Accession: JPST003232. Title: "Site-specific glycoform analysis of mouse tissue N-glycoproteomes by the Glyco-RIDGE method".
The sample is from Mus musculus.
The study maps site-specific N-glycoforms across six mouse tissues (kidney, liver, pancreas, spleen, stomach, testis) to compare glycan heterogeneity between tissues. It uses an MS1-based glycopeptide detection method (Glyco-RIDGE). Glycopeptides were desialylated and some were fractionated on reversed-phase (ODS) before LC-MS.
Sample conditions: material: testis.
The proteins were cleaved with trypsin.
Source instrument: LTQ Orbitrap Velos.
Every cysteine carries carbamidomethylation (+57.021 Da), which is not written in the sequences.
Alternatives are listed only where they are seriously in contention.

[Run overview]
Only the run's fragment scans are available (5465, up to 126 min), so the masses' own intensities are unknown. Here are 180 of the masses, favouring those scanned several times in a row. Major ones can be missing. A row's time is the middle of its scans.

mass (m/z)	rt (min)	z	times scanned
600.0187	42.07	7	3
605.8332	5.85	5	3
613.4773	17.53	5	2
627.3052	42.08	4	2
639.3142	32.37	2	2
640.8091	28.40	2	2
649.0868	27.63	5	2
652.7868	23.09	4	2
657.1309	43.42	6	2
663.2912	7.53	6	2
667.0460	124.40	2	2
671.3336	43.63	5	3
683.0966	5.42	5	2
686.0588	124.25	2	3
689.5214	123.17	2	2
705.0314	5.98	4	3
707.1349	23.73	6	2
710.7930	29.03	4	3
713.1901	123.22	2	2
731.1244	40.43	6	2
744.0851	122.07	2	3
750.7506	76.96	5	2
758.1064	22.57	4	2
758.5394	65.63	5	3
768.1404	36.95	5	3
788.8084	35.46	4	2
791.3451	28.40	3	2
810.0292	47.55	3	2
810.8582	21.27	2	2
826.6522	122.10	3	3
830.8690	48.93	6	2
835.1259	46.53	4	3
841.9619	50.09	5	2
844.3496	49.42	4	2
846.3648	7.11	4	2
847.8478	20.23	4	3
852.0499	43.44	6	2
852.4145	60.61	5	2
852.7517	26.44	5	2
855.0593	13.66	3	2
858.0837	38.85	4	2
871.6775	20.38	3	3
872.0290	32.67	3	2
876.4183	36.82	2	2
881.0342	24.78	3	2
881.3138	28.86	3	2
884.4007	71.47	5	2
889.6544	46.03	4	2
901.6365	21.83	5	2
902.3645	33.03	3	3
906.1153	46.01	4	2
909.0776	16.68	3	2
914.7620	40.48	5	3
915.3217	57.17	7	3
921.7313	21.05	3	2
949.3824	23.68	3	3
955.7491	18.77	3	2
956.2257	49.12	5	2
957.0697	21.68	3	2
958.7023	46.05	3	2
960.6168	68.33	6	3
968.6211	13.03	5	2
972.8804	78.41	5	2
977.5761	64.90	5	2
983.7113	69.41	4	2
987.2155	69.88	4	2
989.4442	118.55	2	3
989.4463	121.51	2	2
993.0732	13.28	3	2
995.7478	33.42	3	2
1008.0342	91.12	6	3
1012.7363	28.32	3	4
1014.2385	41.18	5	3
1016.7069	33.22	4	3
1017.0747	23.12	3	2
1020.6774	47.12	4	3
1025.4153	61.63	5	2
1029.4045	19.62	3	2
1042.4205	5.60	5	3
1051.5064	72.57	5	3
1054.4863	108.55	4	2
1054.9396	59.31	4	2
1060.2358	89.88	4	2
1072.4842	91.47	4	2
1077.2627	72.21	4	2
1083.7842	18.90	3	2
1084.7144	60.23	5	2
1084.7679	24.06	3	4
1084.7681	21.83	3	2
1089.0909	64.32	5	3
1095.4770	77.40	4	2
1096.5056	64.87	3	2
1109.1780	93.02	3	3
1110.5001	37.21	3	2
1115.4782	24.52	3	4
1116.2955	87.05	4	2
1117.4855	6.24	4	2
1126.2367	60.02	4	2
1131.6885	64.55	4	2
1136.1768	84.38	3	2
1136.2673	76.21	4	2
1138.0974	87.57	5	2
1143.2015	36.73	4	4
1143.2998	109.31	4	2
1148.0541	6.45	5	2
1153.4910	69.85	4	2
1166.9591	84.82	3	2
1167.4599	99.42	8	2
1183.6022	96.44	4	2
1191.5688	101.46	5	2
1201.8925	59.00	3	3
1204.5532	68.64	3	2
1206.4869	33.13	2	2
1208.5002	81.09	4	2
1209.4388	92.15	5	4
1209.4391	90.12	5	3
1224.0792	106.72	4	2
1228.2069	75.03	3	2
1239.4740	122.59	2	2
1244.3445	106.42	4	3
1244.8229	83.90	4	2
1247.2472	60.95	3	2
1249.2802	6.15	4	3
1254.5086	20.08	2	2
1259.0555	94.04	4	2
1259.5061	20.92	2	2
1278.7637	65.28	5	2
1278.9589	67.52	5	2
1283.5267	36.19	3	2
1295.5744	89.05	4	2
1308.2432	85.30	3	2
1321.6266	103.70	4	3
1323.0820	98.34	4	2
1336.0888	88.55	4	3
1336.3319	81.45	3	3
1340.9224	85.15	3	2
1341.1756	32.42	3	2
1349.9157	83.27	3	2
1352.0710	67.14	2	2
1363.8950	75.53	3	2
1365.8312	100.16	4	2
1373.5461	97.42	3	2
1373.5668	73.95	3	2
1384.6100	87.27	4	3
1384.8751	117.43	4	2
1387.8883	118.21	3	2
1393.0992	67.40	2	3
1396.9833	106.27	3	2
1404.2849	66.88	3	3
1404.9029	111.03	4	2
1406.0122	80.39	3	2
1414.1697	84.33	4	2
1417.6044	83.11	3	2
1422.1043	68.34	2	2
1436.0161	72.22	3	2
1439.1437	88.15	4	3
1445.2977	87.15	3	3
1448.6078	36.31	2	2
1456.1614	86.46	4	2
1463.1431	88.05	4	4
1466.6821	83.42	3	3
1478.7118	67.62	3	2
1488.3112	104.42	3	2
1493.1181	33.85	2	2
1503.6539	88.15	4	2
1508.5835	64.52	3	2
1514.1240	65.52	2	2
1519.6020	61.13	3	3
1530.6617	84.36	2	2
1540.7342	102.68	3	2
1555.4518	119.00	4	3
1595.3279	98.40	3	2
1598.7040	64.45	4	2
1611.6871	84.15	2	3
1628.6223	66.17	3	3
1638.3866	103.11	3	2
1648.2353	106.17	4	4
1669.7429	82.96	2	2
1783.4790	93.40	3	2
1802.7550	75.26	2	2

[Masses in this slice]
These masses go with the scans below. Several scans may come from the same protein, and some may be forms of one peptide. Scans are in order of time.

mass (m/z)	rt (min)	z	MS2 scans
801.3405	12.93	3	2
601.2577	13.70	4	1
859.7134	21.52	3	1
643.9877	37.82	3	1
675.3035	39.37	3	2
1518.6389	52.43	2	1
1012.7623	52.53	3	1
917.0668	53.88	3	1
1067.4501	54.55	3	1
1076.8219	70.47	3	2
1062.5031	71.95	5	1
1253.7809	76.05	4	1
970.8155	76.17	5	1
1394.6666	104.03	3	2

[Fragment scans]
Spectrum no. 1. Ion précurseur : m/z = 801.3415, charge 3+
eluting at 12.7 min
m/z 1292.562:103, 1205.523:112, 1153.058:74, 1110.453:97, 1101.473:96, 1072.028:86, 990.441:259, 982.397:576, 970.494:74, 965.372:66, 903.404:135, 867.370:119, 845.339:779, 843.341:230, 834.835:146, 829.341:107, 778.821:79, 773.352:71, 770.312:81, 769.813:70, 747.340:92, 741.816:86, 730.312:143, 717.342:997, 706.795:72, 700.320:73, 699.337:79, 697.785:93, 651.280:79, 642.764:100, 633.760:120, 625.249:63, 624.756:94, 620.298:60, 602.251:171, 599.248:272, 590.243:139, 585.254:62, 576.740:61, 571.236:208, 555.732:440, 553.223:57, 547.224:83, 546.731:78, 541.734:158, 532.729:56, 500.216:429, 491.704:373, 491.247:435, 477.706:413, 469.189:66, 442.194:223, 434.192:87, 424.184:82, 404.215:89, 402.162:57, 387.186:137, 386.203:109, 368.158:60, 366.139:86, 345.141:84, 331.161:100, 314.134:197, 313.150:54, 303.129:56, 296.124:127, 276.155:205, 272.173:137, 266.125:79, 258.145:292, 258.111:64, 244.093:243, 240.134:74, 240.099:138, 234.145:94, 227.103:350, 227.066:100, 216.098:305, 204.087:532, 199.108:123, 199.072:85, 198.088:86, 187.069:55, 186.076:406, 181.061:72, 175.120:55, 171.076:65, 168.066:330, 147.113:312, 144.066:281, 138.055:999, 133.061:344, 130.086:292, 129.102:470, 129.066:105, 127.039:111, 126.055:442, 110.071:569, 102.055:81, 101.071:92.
Peptide candidates:
1) DQSDRQDHQSSQSGEPESQEK (0.99)
Protein: Pre-mRNA-splicing factor 38B (Prpf38b, Q80SY5)
Peaks accounted for: [(101.071, "Imm-Q"), (102.055, "Imm-E"), (110.071, "Imm-H"), (129.102, "y1-H2O"), (130.086, "y1-NH3"), (147.113, "y1"), (199.108, "int(EP-CO)"), (216.098, "a2"), (227.066, "b2-NH3"), (227.103, "int(EP)"), (240.099, "int(QE-H2O)"), (244.093, "b2"), (258.111, "int(QE)"), (258.145, "y2-H2O"), (266.125, "int(HQ)"), (276.155, "y2"), (296.124, "int(PES-H2O)"), (303.129, "a3"), (314.134, "int(PES)"), (345.141, "int(ESQ)"), (386.203, "y3-H2O"), (387.186, "y3-NH3"), (402.162, "int(QSGE)"), (404.215, "y3"), (442.194, "int(PESQ)"), (491.247, "y4"), (491.704, "b8++"), (546.731, "b9-H2O++"), (547.224, "b9-NH3++"), (555.732, "b9++"), (571.236, "int(PESQE)"), (590.243, "b10-H2O++"), (599.248, "b10++"), (602.251, "b5"), (633.760, "b11-H2O++"), (642.764, "b11++"), (697.785, "b12-H2O++"), (699.337, "y6-H2O"), (700.320, "y6-NH3"), (706.795, "b12++"), (717.342, "y6"), (730.312, "b6"), (769.813, "b14-H2O++"), (770.312, "b14-NH3++"), (778.821, "b14++"), (834.835, "b15-NH3++"), (843.341, "b15++"), (845.339, "b7"), (903.404, "y8"), (965.372, "b8-NH3"), (982.397, "b8"), (990.441, "y9"), (1101.473, "y10-NH3"), (1110.453, "b9"), (1205.523, "y11"), (1292.562, "y12")]

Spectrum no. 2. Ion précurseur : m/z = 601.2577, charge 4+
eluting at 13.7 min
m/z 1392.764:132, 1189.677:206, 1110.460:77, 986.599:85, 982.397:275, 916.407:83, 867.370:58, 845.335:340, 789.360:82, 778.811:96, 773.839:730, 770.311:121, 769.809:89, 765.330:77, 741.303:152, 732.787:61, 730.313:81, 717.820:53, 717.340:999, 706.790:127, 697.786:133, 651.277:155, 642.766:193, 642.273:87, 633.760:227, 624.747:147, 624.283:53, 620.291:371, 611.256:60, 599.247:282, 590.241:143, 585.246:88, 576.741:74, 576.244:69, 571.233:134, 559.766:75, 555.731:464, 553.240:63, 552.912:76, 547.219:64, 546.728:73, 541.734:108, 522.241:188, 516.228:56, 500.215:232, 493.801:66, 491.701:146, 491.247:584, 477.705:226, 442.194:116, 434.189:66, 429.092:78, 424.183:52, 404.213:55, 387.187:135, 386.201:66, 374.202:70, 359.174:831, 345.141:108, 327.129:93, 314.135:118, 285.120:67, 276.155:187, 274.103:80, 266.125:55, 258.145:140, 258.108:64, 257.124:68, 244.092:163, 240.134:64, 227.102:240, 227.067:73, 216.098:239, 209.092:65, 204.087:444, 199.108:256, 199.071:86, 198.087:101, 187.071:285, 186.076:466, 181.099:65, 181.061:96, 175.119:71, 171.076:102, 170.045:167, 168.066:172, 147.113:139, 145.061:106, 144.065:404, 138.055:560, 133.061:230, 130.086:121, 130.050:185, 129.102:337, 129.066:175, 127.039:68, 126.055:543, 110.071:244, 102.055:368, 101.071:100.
The same neutral mass as scan 1, in a different charge state. Shared peaks include that scan's b11++, b12++, b14++, y1, y2, y3, y4 and y6.
Peptide candidates:
1) DQSDRQDHQSSQSGEPESQEK (0.99)
Protein: Pre-mRNA-splicing factor 38B (Prpf38b, Q80SY5)
Peaks accounted for: [(101.071, "Imm-Q"), (102.055, "Imm-E"), (110.071, "Imm-H"), (129.102, "y1-H2O"), (130.086, "y1-NH3"), (145.061, "int(SG)"), (147.113, "y1"), (187.071, "int(GE)"), (199.108, "int(EP-CO)"), (209.092, "int(EP-H2O)"), (216.098, "a2"), (227.067, "b2-NH3"), (227.102, "int(EP)"), (244.092, "b2"), (258.108, "int(QE)"), (258.145, "y2-H2O"), (266.125, "int(HQ)"), (274.103, "int(SGE)"), (276.155, "y2"), (314.135, "int(PES)"), (327.129, "int(ESQ-H2O)"), (345.141, "int(ESQ)"), (359.174, "y6++"), (386.201, "y3-H2O"), (387.187, "y3-NH3"), (404.213, "y3"), (442.194, "int(PESQ)"), (491.247, "y4"), (491.701, "b8++"), (546.728, "b9-H2O++"), (547.219, "b9-NH3++"), (555.731, "b9++"), (571.233, "int(PESQE)"), (590.241, "b10-H2O++"), (599.247, "b10++"), (620.291, "y5"), (633.760, "b11-H2O++"), (642.766, "b11++"), (697.786, "b12-H2O++"), (706.790, "b12++"), (717.340, "y6"), (730.313, "b6"), (741.303, "b13-H2O++"), (769.809, "b14-H2O++"), (770.311, "b14-NH3++"), (778.811, "b14++"), (845.335, "b7"), (982.397, "b8"), (1110.460, "b9")]

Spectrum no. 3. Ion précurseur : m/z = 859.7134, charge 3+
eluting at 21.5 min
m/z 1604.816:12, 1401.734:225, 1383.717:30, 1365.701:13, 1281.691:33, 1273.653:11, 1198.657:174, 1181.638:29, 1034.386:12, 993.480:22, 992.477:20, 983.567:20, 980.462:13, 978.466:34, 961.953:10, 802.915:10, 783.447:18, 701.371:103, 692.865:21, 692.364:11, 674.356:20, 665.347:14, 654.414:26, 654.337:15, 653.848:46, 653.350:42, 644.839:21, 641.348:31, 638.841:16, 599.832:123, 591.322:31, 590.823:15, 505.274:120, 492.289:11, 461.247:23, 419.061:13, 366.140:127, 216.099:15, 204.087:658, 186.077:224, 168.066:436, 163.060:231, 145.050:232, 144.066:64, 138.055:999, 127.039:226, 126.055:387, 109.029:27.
Peptide candidates:
1) N[+1378.4757]TSLEHTRLK (0.90)
Protein: Protein disulfide-isomerase TMX3 (Tmx3, Q8BXZ1)
Peaks accounted for: [(138.055, "HexNAc fragment"), (144.066, "HexNAc fragment"), (168.066, "HexNAc-2H2O"), (186.077, "HexNAc-H2O"), (204.087, "HexNAc"), (216.099, "b2"), (366.140, "HexHexNAc"), (492.289, "y8++"), (599.832, "Y0++"), (654.414, "y5"), (701.371, "Y1++"), (783.447, "y6"), (802.915, "Y2++"), (983.567, "y8"), (1198.657, "Y0"), (1401.734, "Y1"), (1604.816, "Y2")]

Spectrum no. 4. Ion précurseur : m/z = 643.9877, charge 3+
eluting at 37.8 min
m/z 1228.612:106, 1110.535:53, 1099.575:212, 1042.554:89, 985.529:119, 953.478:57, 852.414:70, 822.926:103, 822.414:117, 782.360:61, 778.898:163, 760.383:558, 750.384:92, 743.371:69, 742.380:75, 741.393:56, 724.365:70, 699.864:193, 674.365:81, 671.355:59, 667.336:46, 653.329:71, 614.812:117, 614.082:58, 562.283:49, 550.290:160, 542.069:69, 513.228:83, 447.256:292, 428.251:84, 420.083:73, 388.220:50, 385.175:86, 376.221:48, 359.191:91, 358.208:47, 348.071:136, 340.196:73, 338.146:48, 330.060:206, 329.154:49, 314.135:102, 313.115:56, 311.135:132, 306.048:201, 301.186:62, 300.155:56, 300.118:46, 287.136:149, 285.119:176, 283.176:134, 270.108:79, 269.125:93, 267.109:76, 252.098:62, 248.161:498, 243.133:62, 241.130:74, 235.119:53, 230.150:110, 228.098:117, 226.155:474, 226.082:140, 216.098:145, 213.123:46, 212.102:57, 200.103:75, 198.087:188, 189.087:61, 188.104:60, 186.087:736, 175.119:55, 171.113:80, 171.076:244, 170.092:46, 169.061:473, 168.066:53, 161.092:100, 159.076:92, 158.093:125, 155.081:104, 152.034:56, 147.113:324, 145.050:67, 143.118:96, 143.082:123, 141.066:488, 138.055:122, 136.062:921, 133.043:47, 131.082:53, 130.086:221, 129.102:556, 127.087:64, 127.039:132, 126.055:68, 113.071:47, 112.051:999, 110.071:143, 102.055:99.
Peptide candidates:
1) ANTSGTGLEGGPKPTDAQTK (0.99)
Protein: Tether containing UBX domain for GLUT4 (Aspscr1, Q8VBT9)
Peaks accounted for: [(102.055, "Imm-E"), (129.102, "y1-H2O"), (130.086, "y1-NH3"), (147.113, "y1"), (158.093, "a2"), (169.061, "b2-NH3"), (186.087, "b2"), (198.087, "int(GTG-H2O)"), (212.102, "int(GGP)"), (216.098, "int(GTG)"), (230.150, "y2-H2O"), (248.161, "y2"), (269.125, "b3-H2O"), (270.108, "b3-NH3"), (283.176, "int(GPK)"), (287.136, "b3"), (300.155, "int(GLE)"), (314.135, "int(PTD)"), (340.196, "int(GGPK)"), (358.208, "y3-H2O"), (359.191, "y3-NH3"), (376.221, "y3"), (385.175, "int(PTDA)"), (447.256, "y4"), (513.228, "int(PTDAQ)"), (550.290, "y11++"), (562.283, "y5"), (614.812, "y12++"), (671.355, "y13++"), (699.864, "y14++"), (742.380, "y7-H2O"), (750.384, "y15++"), (760.383, "y7"), (778.898, "y16++"), (822.414, "y17++"), (985.529, "y9"), (1042.554, "y10"), (1099.575, "y11"), (1228.612, "y12")]

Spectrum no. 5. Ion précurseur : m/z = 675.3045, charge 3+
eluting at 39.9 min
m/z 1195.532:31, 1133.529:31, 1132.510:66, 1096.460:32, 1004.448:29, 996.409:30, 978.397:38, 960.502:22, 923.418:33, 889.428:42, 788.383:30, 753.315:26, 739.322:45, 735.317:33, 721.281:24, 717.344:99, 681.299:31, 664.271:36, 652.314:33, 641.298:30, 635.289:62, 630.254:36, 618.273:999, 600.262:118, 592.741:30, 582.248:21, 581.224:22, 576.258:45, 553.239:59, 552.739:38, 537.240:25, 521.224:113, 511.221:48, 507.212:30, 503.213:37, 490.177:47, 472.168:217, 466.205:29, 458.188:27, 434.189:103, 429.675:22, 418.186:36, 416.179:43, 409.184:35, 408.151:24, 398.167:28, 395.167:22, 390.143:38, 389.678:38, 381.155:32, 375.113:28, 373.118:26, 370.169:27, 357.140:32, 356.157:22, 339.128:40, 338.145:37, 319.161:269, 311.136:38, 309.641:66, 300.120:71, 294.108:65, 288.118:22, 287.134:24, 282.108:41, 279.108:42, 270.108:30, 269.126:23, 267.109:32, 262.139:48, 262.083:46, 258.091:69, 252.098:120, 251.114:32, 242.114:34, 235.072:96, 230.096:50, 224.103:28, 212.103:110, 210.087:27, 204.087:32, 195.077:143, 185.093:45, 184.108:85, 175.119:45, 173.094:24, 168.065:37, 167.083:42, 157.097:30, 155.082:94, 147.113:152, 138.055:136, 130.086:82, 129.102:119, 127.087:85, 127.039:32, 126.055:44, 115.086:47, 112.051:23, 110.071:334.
Peptide candidates:
1) NPGSQAAEHGADTAVPSDGDK (0.99)
Protein: Heat shock 70 kDa protein 4 (Hspa4, Q61316)
Peaks accounted for: [(110.071, "Imm-H"), (127.087, "int(PG-CO)"), (129.102, "y1-H2O"), (130.086, "y1-NH3"), (147.113, "y1"), (155.082, "int(PG)"), (157.097, "int(PS-CO)"), (167.083, "int(PS-H2O)"), (173.094, "int(TA)"), (184.108, "a2"), (185.093, "int(PS)"), (195.077, "b2-NH3"), (212.103, "b2"), (224.103, "int(PGS-H2O)"), (242.114, "int(PGS)"), (251.114, "b3-H2O"), (252.098, "b3-NH3"), (262.139, "y2"), (267.109, "int(EH)"), (269.126, "b3"), (270.108, "int(ADT-H2O)"), (282.108, "int(PSD-H2O)"), (287.134, "int(SQA)"), (288.118, "int(ADT)"), (300.120, "int(PSD)"), (309.641, "y6++"), (319.161, "y3"), (338.145, "b4-H2O"), (339.128, "b4-NH3"), (356.157, "b4"), (357.140, "int(PSDG)"), (375.113, "int(SDGD)"), (381.155, "int(HGAD)"), (395.167, "int(AEHG)"), (409.184, "int(AAEH)"), (416.179, "y4-H2O"), (434.189, "y4"), (466.205, "b5-H2O"), (472.168, "int(PSDGD)"), (503.213, "y5-H2O"), (521.224, "y5"), (537.240, "b6-H2O"), (600.262, "y6-H2O"), (618.273, "y6"), (635.289, "y13++"), (717.344, "y7"), (788.383, "y8"), (889.428, "y9"), (1004.448, "y10"), (1132.510, "y12")]

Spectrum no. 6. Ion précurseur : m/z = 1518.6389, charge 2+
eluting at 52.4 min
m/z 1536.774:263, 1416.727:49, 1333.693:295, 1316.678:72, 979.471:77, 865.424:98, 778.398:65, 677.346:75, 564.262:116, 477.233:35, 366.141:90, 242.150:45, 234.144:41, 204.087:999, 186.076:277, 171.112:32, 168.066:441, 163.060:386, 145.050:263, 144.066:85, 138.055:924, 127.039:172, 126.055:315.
Peptide candidates:
1) LGAINSTLSNESK, carrying an N-glycan of composition HexNAc2Hex8 (+1702.581 Da) at an undetermined site (0.90)
Protein: ERO1-like protein beta (Ero1b, Q8R2E9)
Peaks accounted for: [(138.055, "HexNAc fragment"), (144.066, "HexNAc fragment"), (168.066, "HexNAc-2H2O"), (171.112, "b2"), (186.076, "HexNAc-H2O"), (204.087, "HexNAc"), (234.144, "y2"), (242.150, "b3"), (366.141, "HexHexNAc"), (477.233, "y4"), (564.262, "y5"), (677.346, "y6"), (778.398, "y7"), (865.424, "y8"), (979.471, "y9"), (1333.693, "Y0"), (1536.774, "Y1")]

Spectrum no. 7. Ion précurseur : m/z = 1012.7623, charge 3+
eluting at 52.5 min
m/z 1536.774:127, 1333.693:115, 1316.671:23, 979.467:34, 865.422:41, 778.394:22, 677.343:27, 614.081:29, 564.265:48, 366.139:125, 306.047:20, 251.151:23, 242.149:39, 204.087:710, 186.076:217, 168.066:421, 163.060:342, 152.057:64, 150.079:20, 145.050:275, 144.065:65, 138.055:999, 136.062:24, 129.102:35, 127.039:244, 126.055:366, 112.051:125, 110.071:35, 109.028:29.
Peptide candidates:
1) LGAINSTLSNESK with an N-glycan of composition HexNAc2Hex8 (+1702.581 Da) (unlocalised) (0.90)
Protein: ERO1-like protein beta (Ero1b, Q8R2E9)
Peaks accounted for: [(129.102, "y1-H2O"), (138.055, "HexNAc fragment"), (144.065, "HexNAc fragment"), (168.066, "HexNAc-2H2O"), (186.076, "HexNAc-H2O"), (204.087, "HexNAc"), (242.149, "b3"), (366.139, "HexHexNAc"), (564.265, "y5"), (677.343, "y6"), (778.394, "y7"), (865.422, "y8"), (979.467, "y9"), (1333.693, "Y0"), (1536.774, "Y1")]

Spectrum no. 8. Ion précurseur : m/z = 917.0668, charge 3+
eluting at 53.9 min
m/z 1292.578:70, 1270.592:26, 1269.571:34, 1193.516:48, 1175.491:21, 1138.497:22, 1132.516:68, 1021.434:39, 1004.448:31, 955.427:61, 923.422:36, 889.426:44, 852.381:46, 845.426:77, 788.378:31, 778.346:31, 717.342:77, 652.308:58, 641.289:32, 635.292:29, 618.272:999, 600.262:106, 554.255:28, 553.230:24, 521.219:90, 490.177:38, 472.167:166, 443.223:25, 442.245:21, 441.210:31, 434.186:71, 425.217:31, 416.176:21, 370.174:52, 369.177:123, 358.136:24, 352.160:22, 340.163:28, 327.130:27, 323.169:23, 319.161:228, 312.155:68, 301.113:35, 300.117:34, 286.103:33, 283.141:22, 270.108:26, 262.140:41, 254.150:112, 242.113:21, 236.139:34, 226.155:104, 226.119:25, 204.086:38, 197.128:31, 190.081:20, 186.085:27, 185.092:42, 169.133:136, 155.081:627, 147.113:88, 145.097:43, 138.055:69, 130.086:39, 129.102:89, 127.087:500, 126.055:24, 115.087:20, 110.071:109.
Against scan 5, the neutral mass is about 725.29 Da heavier. Shared peaks include that scan's y5, y6, y7, y8, y9, y10, y12 and y13++.
Peptide candidates:
1) GPVDGQGDNPGSQAAEHGADTAVPSDGDK (0.99)
Protein: Heat shock 70 kDa protein 4 (Hspa4, Q61316)
Peaks accounted for: [(110.071, "Imm-H"), (127.087, "a2"), (129.102, "y1-H2O"), (130.086, "y1-NH3"), (147.113, "y1"), (155.081, "b2"), (169.133, "int(PV-CO)"), (185.092, "int(PS)"), (186.085, "int(GQ)"), (197.128, "int(PV)"), (226.155, "a3"), (236.139, "b3-H2O"), (242.113, "int(PGS)"), (254.150, "b3"), (262.140, "y2"), (300.117, "int(PSD)"), (301.113, "int(DGQ)"), (312.155, "int(PVD)"), (319.161, "y3"), (327.130, "int(DNP)"), (358.136, "int(DGQG)"), (369.177, "b4"), (370.174, "int(PGSQ)"), (416.176, "y4-H2O"), (434.186, "y4"), (441.210, "int(PGSQA)"), (472.167, "int(PSDGD)"), (521.219, "y5"), (554.255, "b6"), (600.262, "y6-H2O"), (618.272, "y6"), (635.292, "y13++"), (717.342, "y7"), (788.378, "y8"), (889.426, "y9"), (955.427, "y20++"), (1004.448, "y10"), (1132.516, "y12"), (1269.571, "y13")]

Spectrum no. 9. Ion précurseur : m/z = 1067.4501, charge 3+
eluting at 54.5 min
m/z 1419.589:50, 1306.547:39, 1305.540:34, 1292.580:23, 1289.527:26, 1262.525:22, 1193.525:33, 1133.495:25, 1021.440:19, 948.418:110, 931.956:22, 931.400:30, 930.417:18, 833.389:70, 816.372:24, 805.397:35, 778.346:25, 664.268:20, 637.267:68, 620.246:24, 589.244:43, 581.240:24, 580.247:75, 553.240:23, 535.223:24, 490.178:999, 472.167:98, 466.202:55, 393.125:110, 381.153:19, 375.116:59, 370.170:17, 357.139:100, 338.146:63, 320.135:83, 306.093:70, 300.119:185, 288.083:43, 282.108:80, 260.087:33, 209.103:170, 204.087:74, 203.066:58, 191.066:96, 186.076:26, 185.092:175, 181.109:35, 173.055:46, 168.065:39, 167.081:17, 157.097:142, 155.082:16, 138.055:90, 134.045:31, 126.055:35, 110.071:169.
Peptide candidates:
1) HAEQNGPVDGQGDNPGSQAAEHGADTAVPSDGD (0.99)
Protein: Heat shock 70 kDa protein 4 (Hspa4, Q61316)
Peaks accounted for: [(110.071, "Imm-H"), (134.045, "y1"), (155.082, "int(GP)"), (157.097, "int(PS-CO)"), (167.081, "int(PS-H2O)"), (173.055, "y2-H2O"), (181.109, "a2"), (185.092, "int(PS)"), (191.066, "y2"), (203.066, "int(SD)"), (209.103, "b2"), (260.087, "int(SDG)"), (282.108, "int(PSD-H2O)"), (288.083, "y3-H2O"), (300.119, "int(PSD)"), (306.093, "y3"), (320.135, "b3-H2O"), (338.146, "b3"), (357.139, "int(PSDG)"), (370.170, "int(PGSQ)"), (375.116, "y4-H2O"), (381.153, "int(HGAD)"), (393.125, "y4"), (466.202, "b4"), (472.167, "y5-H2O"), (490.178, "y5"), (580.247, "b5"), (589.244, "y6"), (620.246, "b6-NH3"), (637.267, "b6"), (805.397, "a8"), (833.389, "b8"), (948.418, "b9"), (1021.440, "b21-H2O++"), (1133.495, "b11"), (1262.525, "b26-NH3++"), (1305.540, "b13"), (1306.547, "b27++"), (1419.589, "b14")]

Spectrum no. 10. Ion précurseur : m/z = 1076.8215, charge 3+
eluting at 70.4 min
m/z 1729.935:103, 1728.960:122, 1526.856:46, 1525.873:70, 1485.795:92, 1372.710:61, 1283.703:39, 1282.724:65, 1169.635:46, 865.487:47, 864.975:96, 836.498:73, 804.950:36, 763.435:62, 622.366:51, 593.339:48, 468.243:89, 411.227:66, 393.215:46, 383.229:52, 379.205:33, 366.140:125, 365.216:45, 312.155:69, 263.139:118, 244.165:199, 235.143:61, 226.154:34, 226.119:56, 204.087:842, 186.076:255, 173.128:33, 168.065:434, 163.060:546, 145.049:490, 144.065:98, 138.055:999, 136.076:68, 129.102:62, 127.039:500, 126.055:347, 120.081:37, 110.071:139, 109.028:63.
Peptide candidates:
1) VYLSN[+1702.5813]ITLQHIPK (0.90)
Protein: SUN domain-containing protein 5 (Sun5, Q9DA32)
Peaks accounted for: [(110.071, "Imm-H"), (129.102, "y1-H2O"), (136.076, "Imm-Y"), (138.055, "HexNAc fragment"), (144.065, "HexNAc fragment"), (168.065, "HexNAc-2H2O"), (186.076, "HexNAc-H2O"), (204.087, "HexNAc"), (226.154, "y2-H2O"), (235.143, "a2"), (244.165, "y2"), (263.139, "b2"), (366.140, "HexHexNAc"), (622.366, "y5"), (763.435, "Y0++"), (836.498, "y7"), (864.975, "Y1++"), (1169.635, "b10"), (1282.724, "b11"), (1525.873, "Y0"), (1728.960, "Y1")]

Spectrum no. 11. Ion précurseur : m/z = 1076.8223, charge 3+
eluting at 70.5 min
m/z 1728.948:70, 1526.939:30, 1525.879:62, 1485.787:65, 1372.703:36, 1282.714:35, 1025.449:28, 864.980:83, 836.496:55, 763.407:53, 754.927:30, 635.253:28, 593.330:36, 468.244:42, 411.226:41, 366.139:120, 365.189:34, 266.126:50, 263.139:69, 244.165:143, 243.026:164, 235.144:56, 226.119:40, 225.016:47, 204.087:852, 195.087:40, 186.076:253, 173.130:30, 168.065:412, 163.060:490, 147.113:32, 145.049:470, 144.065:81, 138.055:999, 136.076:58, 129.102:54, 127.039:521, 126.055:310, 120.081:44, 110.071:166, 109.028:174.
Peptide candidates:
1) VYLSN[+1702.5813]ITLQHIPK (0.90)
Protein: SUN domain-containing protein 5 (Sun5, Q9DA32)
Peaks accounted for: [(110.071, "Imm-H"), (129.102, "y1-H2O"), (136.076, "Imm-Y"), (138.055, "HexNAc fragment"), (144.065, "HexNAc fragment"), (147.113, "y1"), (168.065, "HexNAc-2H2O"), (186.076, "HexNAc-H2O"), (204.087, "HexNAc"), (235.144, "a2"), (244.165, "y2"), (263.139, "b2"), (266.126, "int(QH)"), (366.139, "HexHexNAc"), (836.496, "y7"), (864.980, "Y1++"), (1282.714, "b11"), (1525.879, "Y0"), (1728.948, "Y1")]

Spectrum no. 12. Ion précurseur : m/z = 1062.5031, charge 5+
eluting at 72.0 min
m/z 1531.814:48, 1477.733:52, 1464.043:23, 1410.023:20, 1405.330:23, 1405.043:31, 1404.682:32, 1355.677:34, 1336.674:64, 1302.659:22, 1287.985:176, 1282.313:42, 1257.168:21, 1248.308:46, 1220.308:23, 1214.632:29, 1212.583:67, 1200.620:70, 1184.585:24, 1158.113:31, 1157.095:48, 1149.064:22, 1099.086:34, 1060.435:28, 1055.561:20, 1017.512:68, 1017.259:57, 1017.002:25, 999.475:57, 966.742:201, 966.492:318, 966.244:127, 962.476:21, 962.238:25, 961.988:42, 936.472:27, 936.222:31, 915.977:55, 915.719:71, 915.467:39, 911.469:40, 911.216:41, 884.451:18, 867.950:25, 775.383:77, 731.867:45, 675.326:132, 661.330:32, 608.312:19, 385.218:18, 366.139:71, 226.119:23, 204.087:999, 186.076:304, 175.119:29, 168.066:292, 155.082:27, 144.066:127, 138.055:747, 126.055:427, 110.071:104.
Peptide candidates:
1) IRDQELEDNVHISPN[+1647.6132]GSIITIVGTRPSNHGAYR isolated at M+2 (0.90)
Protein: Basement membrane-specific heparan sulfate proteoglycan core protein (Hspg2, E9PZ16)
Peaks accounted for: [(110.071, "Imm-H"), (138.055, "HexNAc fragment"), (144.066, "HexNAc fragment"), (168.066, "HexNAc-2H2O"), (175.119, "y1"), (186.076, "HexNAc-H2O"), (204.087, "HexNAc"), (366.139, "HexHexNAc"), (385.218, "b3"), (675.326, "b11++"), (731.867, "b12++"), (775.383, "b13++"), (884.451, "b7"), (915.467, "Y0++++"), (915.719, "Y0++++ iso1"), (915.977, "Y0++++ iso2"), (966.244, "Y1++++"), (966.492, "Y1++++ iso1"), (966.742, "Y1++++ iso2"), (999.475, "b8"), (1017.002, "Y2++++"), (1017.259, "Y2++++ iso1"), (1017.512, "Y2++++ iso2"), (1055.561, "y20++"), (1099.086, "y21++"), (1184.585, "a10"), (1212.583, "b10"), (1287.985, "Y1+++"), (1336.674, "Y1+Fuc+++"), (1355.677, "Y2+++")]

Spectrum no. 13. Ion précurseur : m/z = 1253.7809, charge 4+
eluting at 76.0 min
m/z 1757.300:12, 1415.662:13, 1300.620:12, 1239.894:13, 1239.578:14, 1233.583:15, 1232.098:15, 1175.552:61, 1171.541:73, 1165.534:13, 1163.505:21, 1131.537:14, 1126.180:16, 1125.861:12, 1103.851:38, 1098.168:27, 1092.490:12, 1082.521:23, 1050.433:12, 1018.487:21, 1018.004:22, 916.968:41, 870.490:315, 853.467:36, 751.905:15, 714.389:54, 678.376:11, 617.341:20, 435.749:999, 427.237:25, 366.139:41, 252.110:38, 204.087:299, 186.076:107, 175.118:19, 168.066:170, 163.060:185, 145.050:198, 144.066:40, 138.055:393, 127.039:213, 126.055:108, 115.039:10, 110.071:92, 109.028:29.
Peptide candidates:
1) HNN[+1702.5813]DTQHIWESDSNEFSVIADPRGNTLGR (0.90)
Protein: Endoplasmin (Hsp90b1, P08113)
Peaks accounted for: [(110.071, "Imm-H"), (138.055, "HexNAc fragment"), (144.066, "HexNAc fragment"), (168.066, "HexNAc-2H2O"), (175.118, "y1"), (186.076, "HexNAc-H2O"), (204.087, "HexNAc"), (252.110, "b2"), (366.139, "HexHexNAc"), (427.237, "y8-NH3++"), (435.749, "y8++"), (617.341, "y6"), (678.376, "y13++"), (751.905, "y14++"), (853.467, "y8-NH3"), (870.490, "y8"), (916.968, "y17++"), (1018.004, "y19++"), (1082.521, "y20++"), (1103.851, "Y0+++"), (1171.541, "Y1+++"), (1175.552, "y21++"), (1232.098, "y22++"), (1300.620, "y23++")]

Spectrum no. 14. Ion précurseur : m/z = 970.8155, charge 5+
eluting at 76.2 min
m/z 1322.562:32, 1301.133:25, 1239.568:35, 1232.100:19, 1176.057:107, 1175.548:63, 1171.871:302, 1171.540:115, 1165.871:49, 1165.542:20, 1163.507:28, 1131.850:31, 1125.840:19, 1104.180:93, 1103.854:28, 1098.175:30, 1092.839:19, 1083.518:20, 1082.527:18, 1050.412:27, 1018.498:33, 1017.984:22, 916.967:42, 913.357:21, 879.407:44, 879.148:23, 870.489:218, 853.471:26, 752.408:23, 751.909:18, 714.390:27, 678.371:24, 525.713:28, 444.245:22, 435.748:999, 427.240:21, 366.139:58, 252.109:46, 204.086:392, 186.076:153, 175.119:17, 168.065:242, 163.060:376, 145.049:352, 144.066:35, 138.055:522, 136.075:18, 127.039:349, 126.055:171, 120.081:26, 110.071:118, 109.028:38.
Peptide candidates:
1) HNN[+1540.5285]DTQHIWESDSNEFSVIADPRGNTLGR (0.90)
Protein: Endoplasmin (Hsp90b1, P08113)
Peaks accounted for: [(110.071, "Imm-H"), (120.081, "Imm-F"), (138.055, "HexNAc fragment"), (144.066, "HexNAc fragment"), (168.065, "HexNAc-2H2O"), (175.119, "y1"), (186.076, "HexNAc-H2O"), (204.086, "HexNAc"), (252.109, "b2"), (366.139, "HexHexNAc"), (427.240, "y8-NH3++"), (435.748, "y8++"), (678.371, "y13++"), (751.909, "y14++"), (752.408, "y14++ iso1"), (853.471, "y8-NH3"), (870.489, "y8"), (916.967, "y17++"), (1017.984, "y19++"), (1082.527, "y20++"), (1103.854, "Y0+++"), (1104.180, "Y0+++ iso1"), (1171.540, "Y1+++"), (1171.871, "Y1+++ iso1"), (1175.548, "y21++"), (1176.057, "y21++ iso1"), (1232.100, "y22++")]

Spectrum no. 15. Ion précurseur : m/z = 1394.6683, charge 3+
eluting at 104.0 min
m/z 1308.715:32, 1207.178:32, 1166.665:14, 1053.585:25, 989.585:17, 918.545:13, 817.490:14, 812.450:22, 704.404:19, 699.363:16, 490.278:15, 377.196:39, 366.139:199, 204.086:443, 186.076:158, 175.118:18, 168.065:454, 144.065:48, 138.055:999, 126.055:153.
Peptide candidates:
1) KLDNEVLQLLSGNATLTLIAMR plus an N-glycan near 1769 Da; its composition is open (0.90)
Protein: Vascular cell adhesion protein 1 (Vcam1, P29533)
Peaks accounted for: [(138.055, "HexNAc fragment"), (144.065, "HexNAc fragment"), (168.065, "HexNAc-2H2O"), (175.118, "y1"), (186.076, "HexNAc-H2O"), (204.086, "HexNAc"), (366.139, "HexHexNAc"), (377.196, "y3"), (490.278, "y4"), (699.363, "b6"), (704.404, "y6"), (812.450, "b7"), (817.490, "y7"), (918.545, "y8"), (989.585, "y9"), (1053.585, "b9"), (1166.665, "b10"), (1207.178, "Y0++"), (1308.715, "Y1++")]

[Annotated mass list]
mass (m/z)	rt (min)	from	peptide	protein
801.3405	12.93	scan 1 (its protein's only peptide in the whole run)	DQSDRQDHQSSQSGEPESQEK	Prpf38b (rests on one peptide)
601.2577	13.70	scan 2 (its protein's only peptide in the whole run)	DQSDRQDHQSSQSGEPESQEK	Prpf38b (rests on one peptide)
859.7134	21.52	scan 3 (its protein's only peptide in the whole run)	N[+1378.4757]TSLEHTRLK	Tmx3 (rests on one peptide)
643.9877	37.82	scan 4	ANTSGTGLEGGPKPTDAQTK	Aspscr1
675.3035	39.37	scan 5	NPGSQAAEHGADTAVPSDGDK	Hspa4
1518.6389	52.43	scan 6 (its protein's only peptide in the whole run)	LGAINSTLSNESK with an N-glycan of composition HexNAc2Hex8 (+1702.581 Da) (unlocalised)	Ero1b (rests on one peptide)
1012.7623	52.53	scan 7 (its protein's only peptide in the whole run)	LGAINSTLSNESK and an N-glycan of composition HexNAc2Hex8 (+1702.581 Da), position not fixed by the fragments	Ero1b (rests on one peptide)
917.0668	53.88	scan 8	GPVDGQGDNPGSQAAEHGADTAVPSDGDK	Hspa4
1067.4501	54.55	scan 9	HAEQNGPVDGQGDNPGSQAAEHGADTAVPSDGD	Hspa4
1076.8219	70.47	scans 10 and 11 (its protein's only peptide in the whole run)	VYLSN[+1702.5813]ITLQHIPK	Sun5 (rests on one peptide)
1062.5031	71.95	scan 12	IRDQELEDNVHISPN[+1647.6132]GSIITIVGTRPSNHGAYR isolated at M+2	Hspg2
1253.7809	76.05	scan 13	HNN[+1702.5813]DTQHIWESDSNEFSVIADPRGNTLGR	Hsp90b1
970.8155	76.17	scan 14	HNN[+1540.5285]DTQHIWESDSNEFSVIADPRGNTLGR	Hsp90b1
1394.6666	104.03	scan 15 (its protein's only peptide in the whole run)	KLDNEVLQLLSGNATLTLIAMR with an N-glycan of about 1769 Da, composition not settled	Vcam1 (rests on one peptide)

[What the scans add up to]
- Scans 5, 8 and 9: 3 peptides of Heat shock 70 kDa protein 4 (Hspa4, Q61316). These scans cover residues 800-833 of its 841 residues.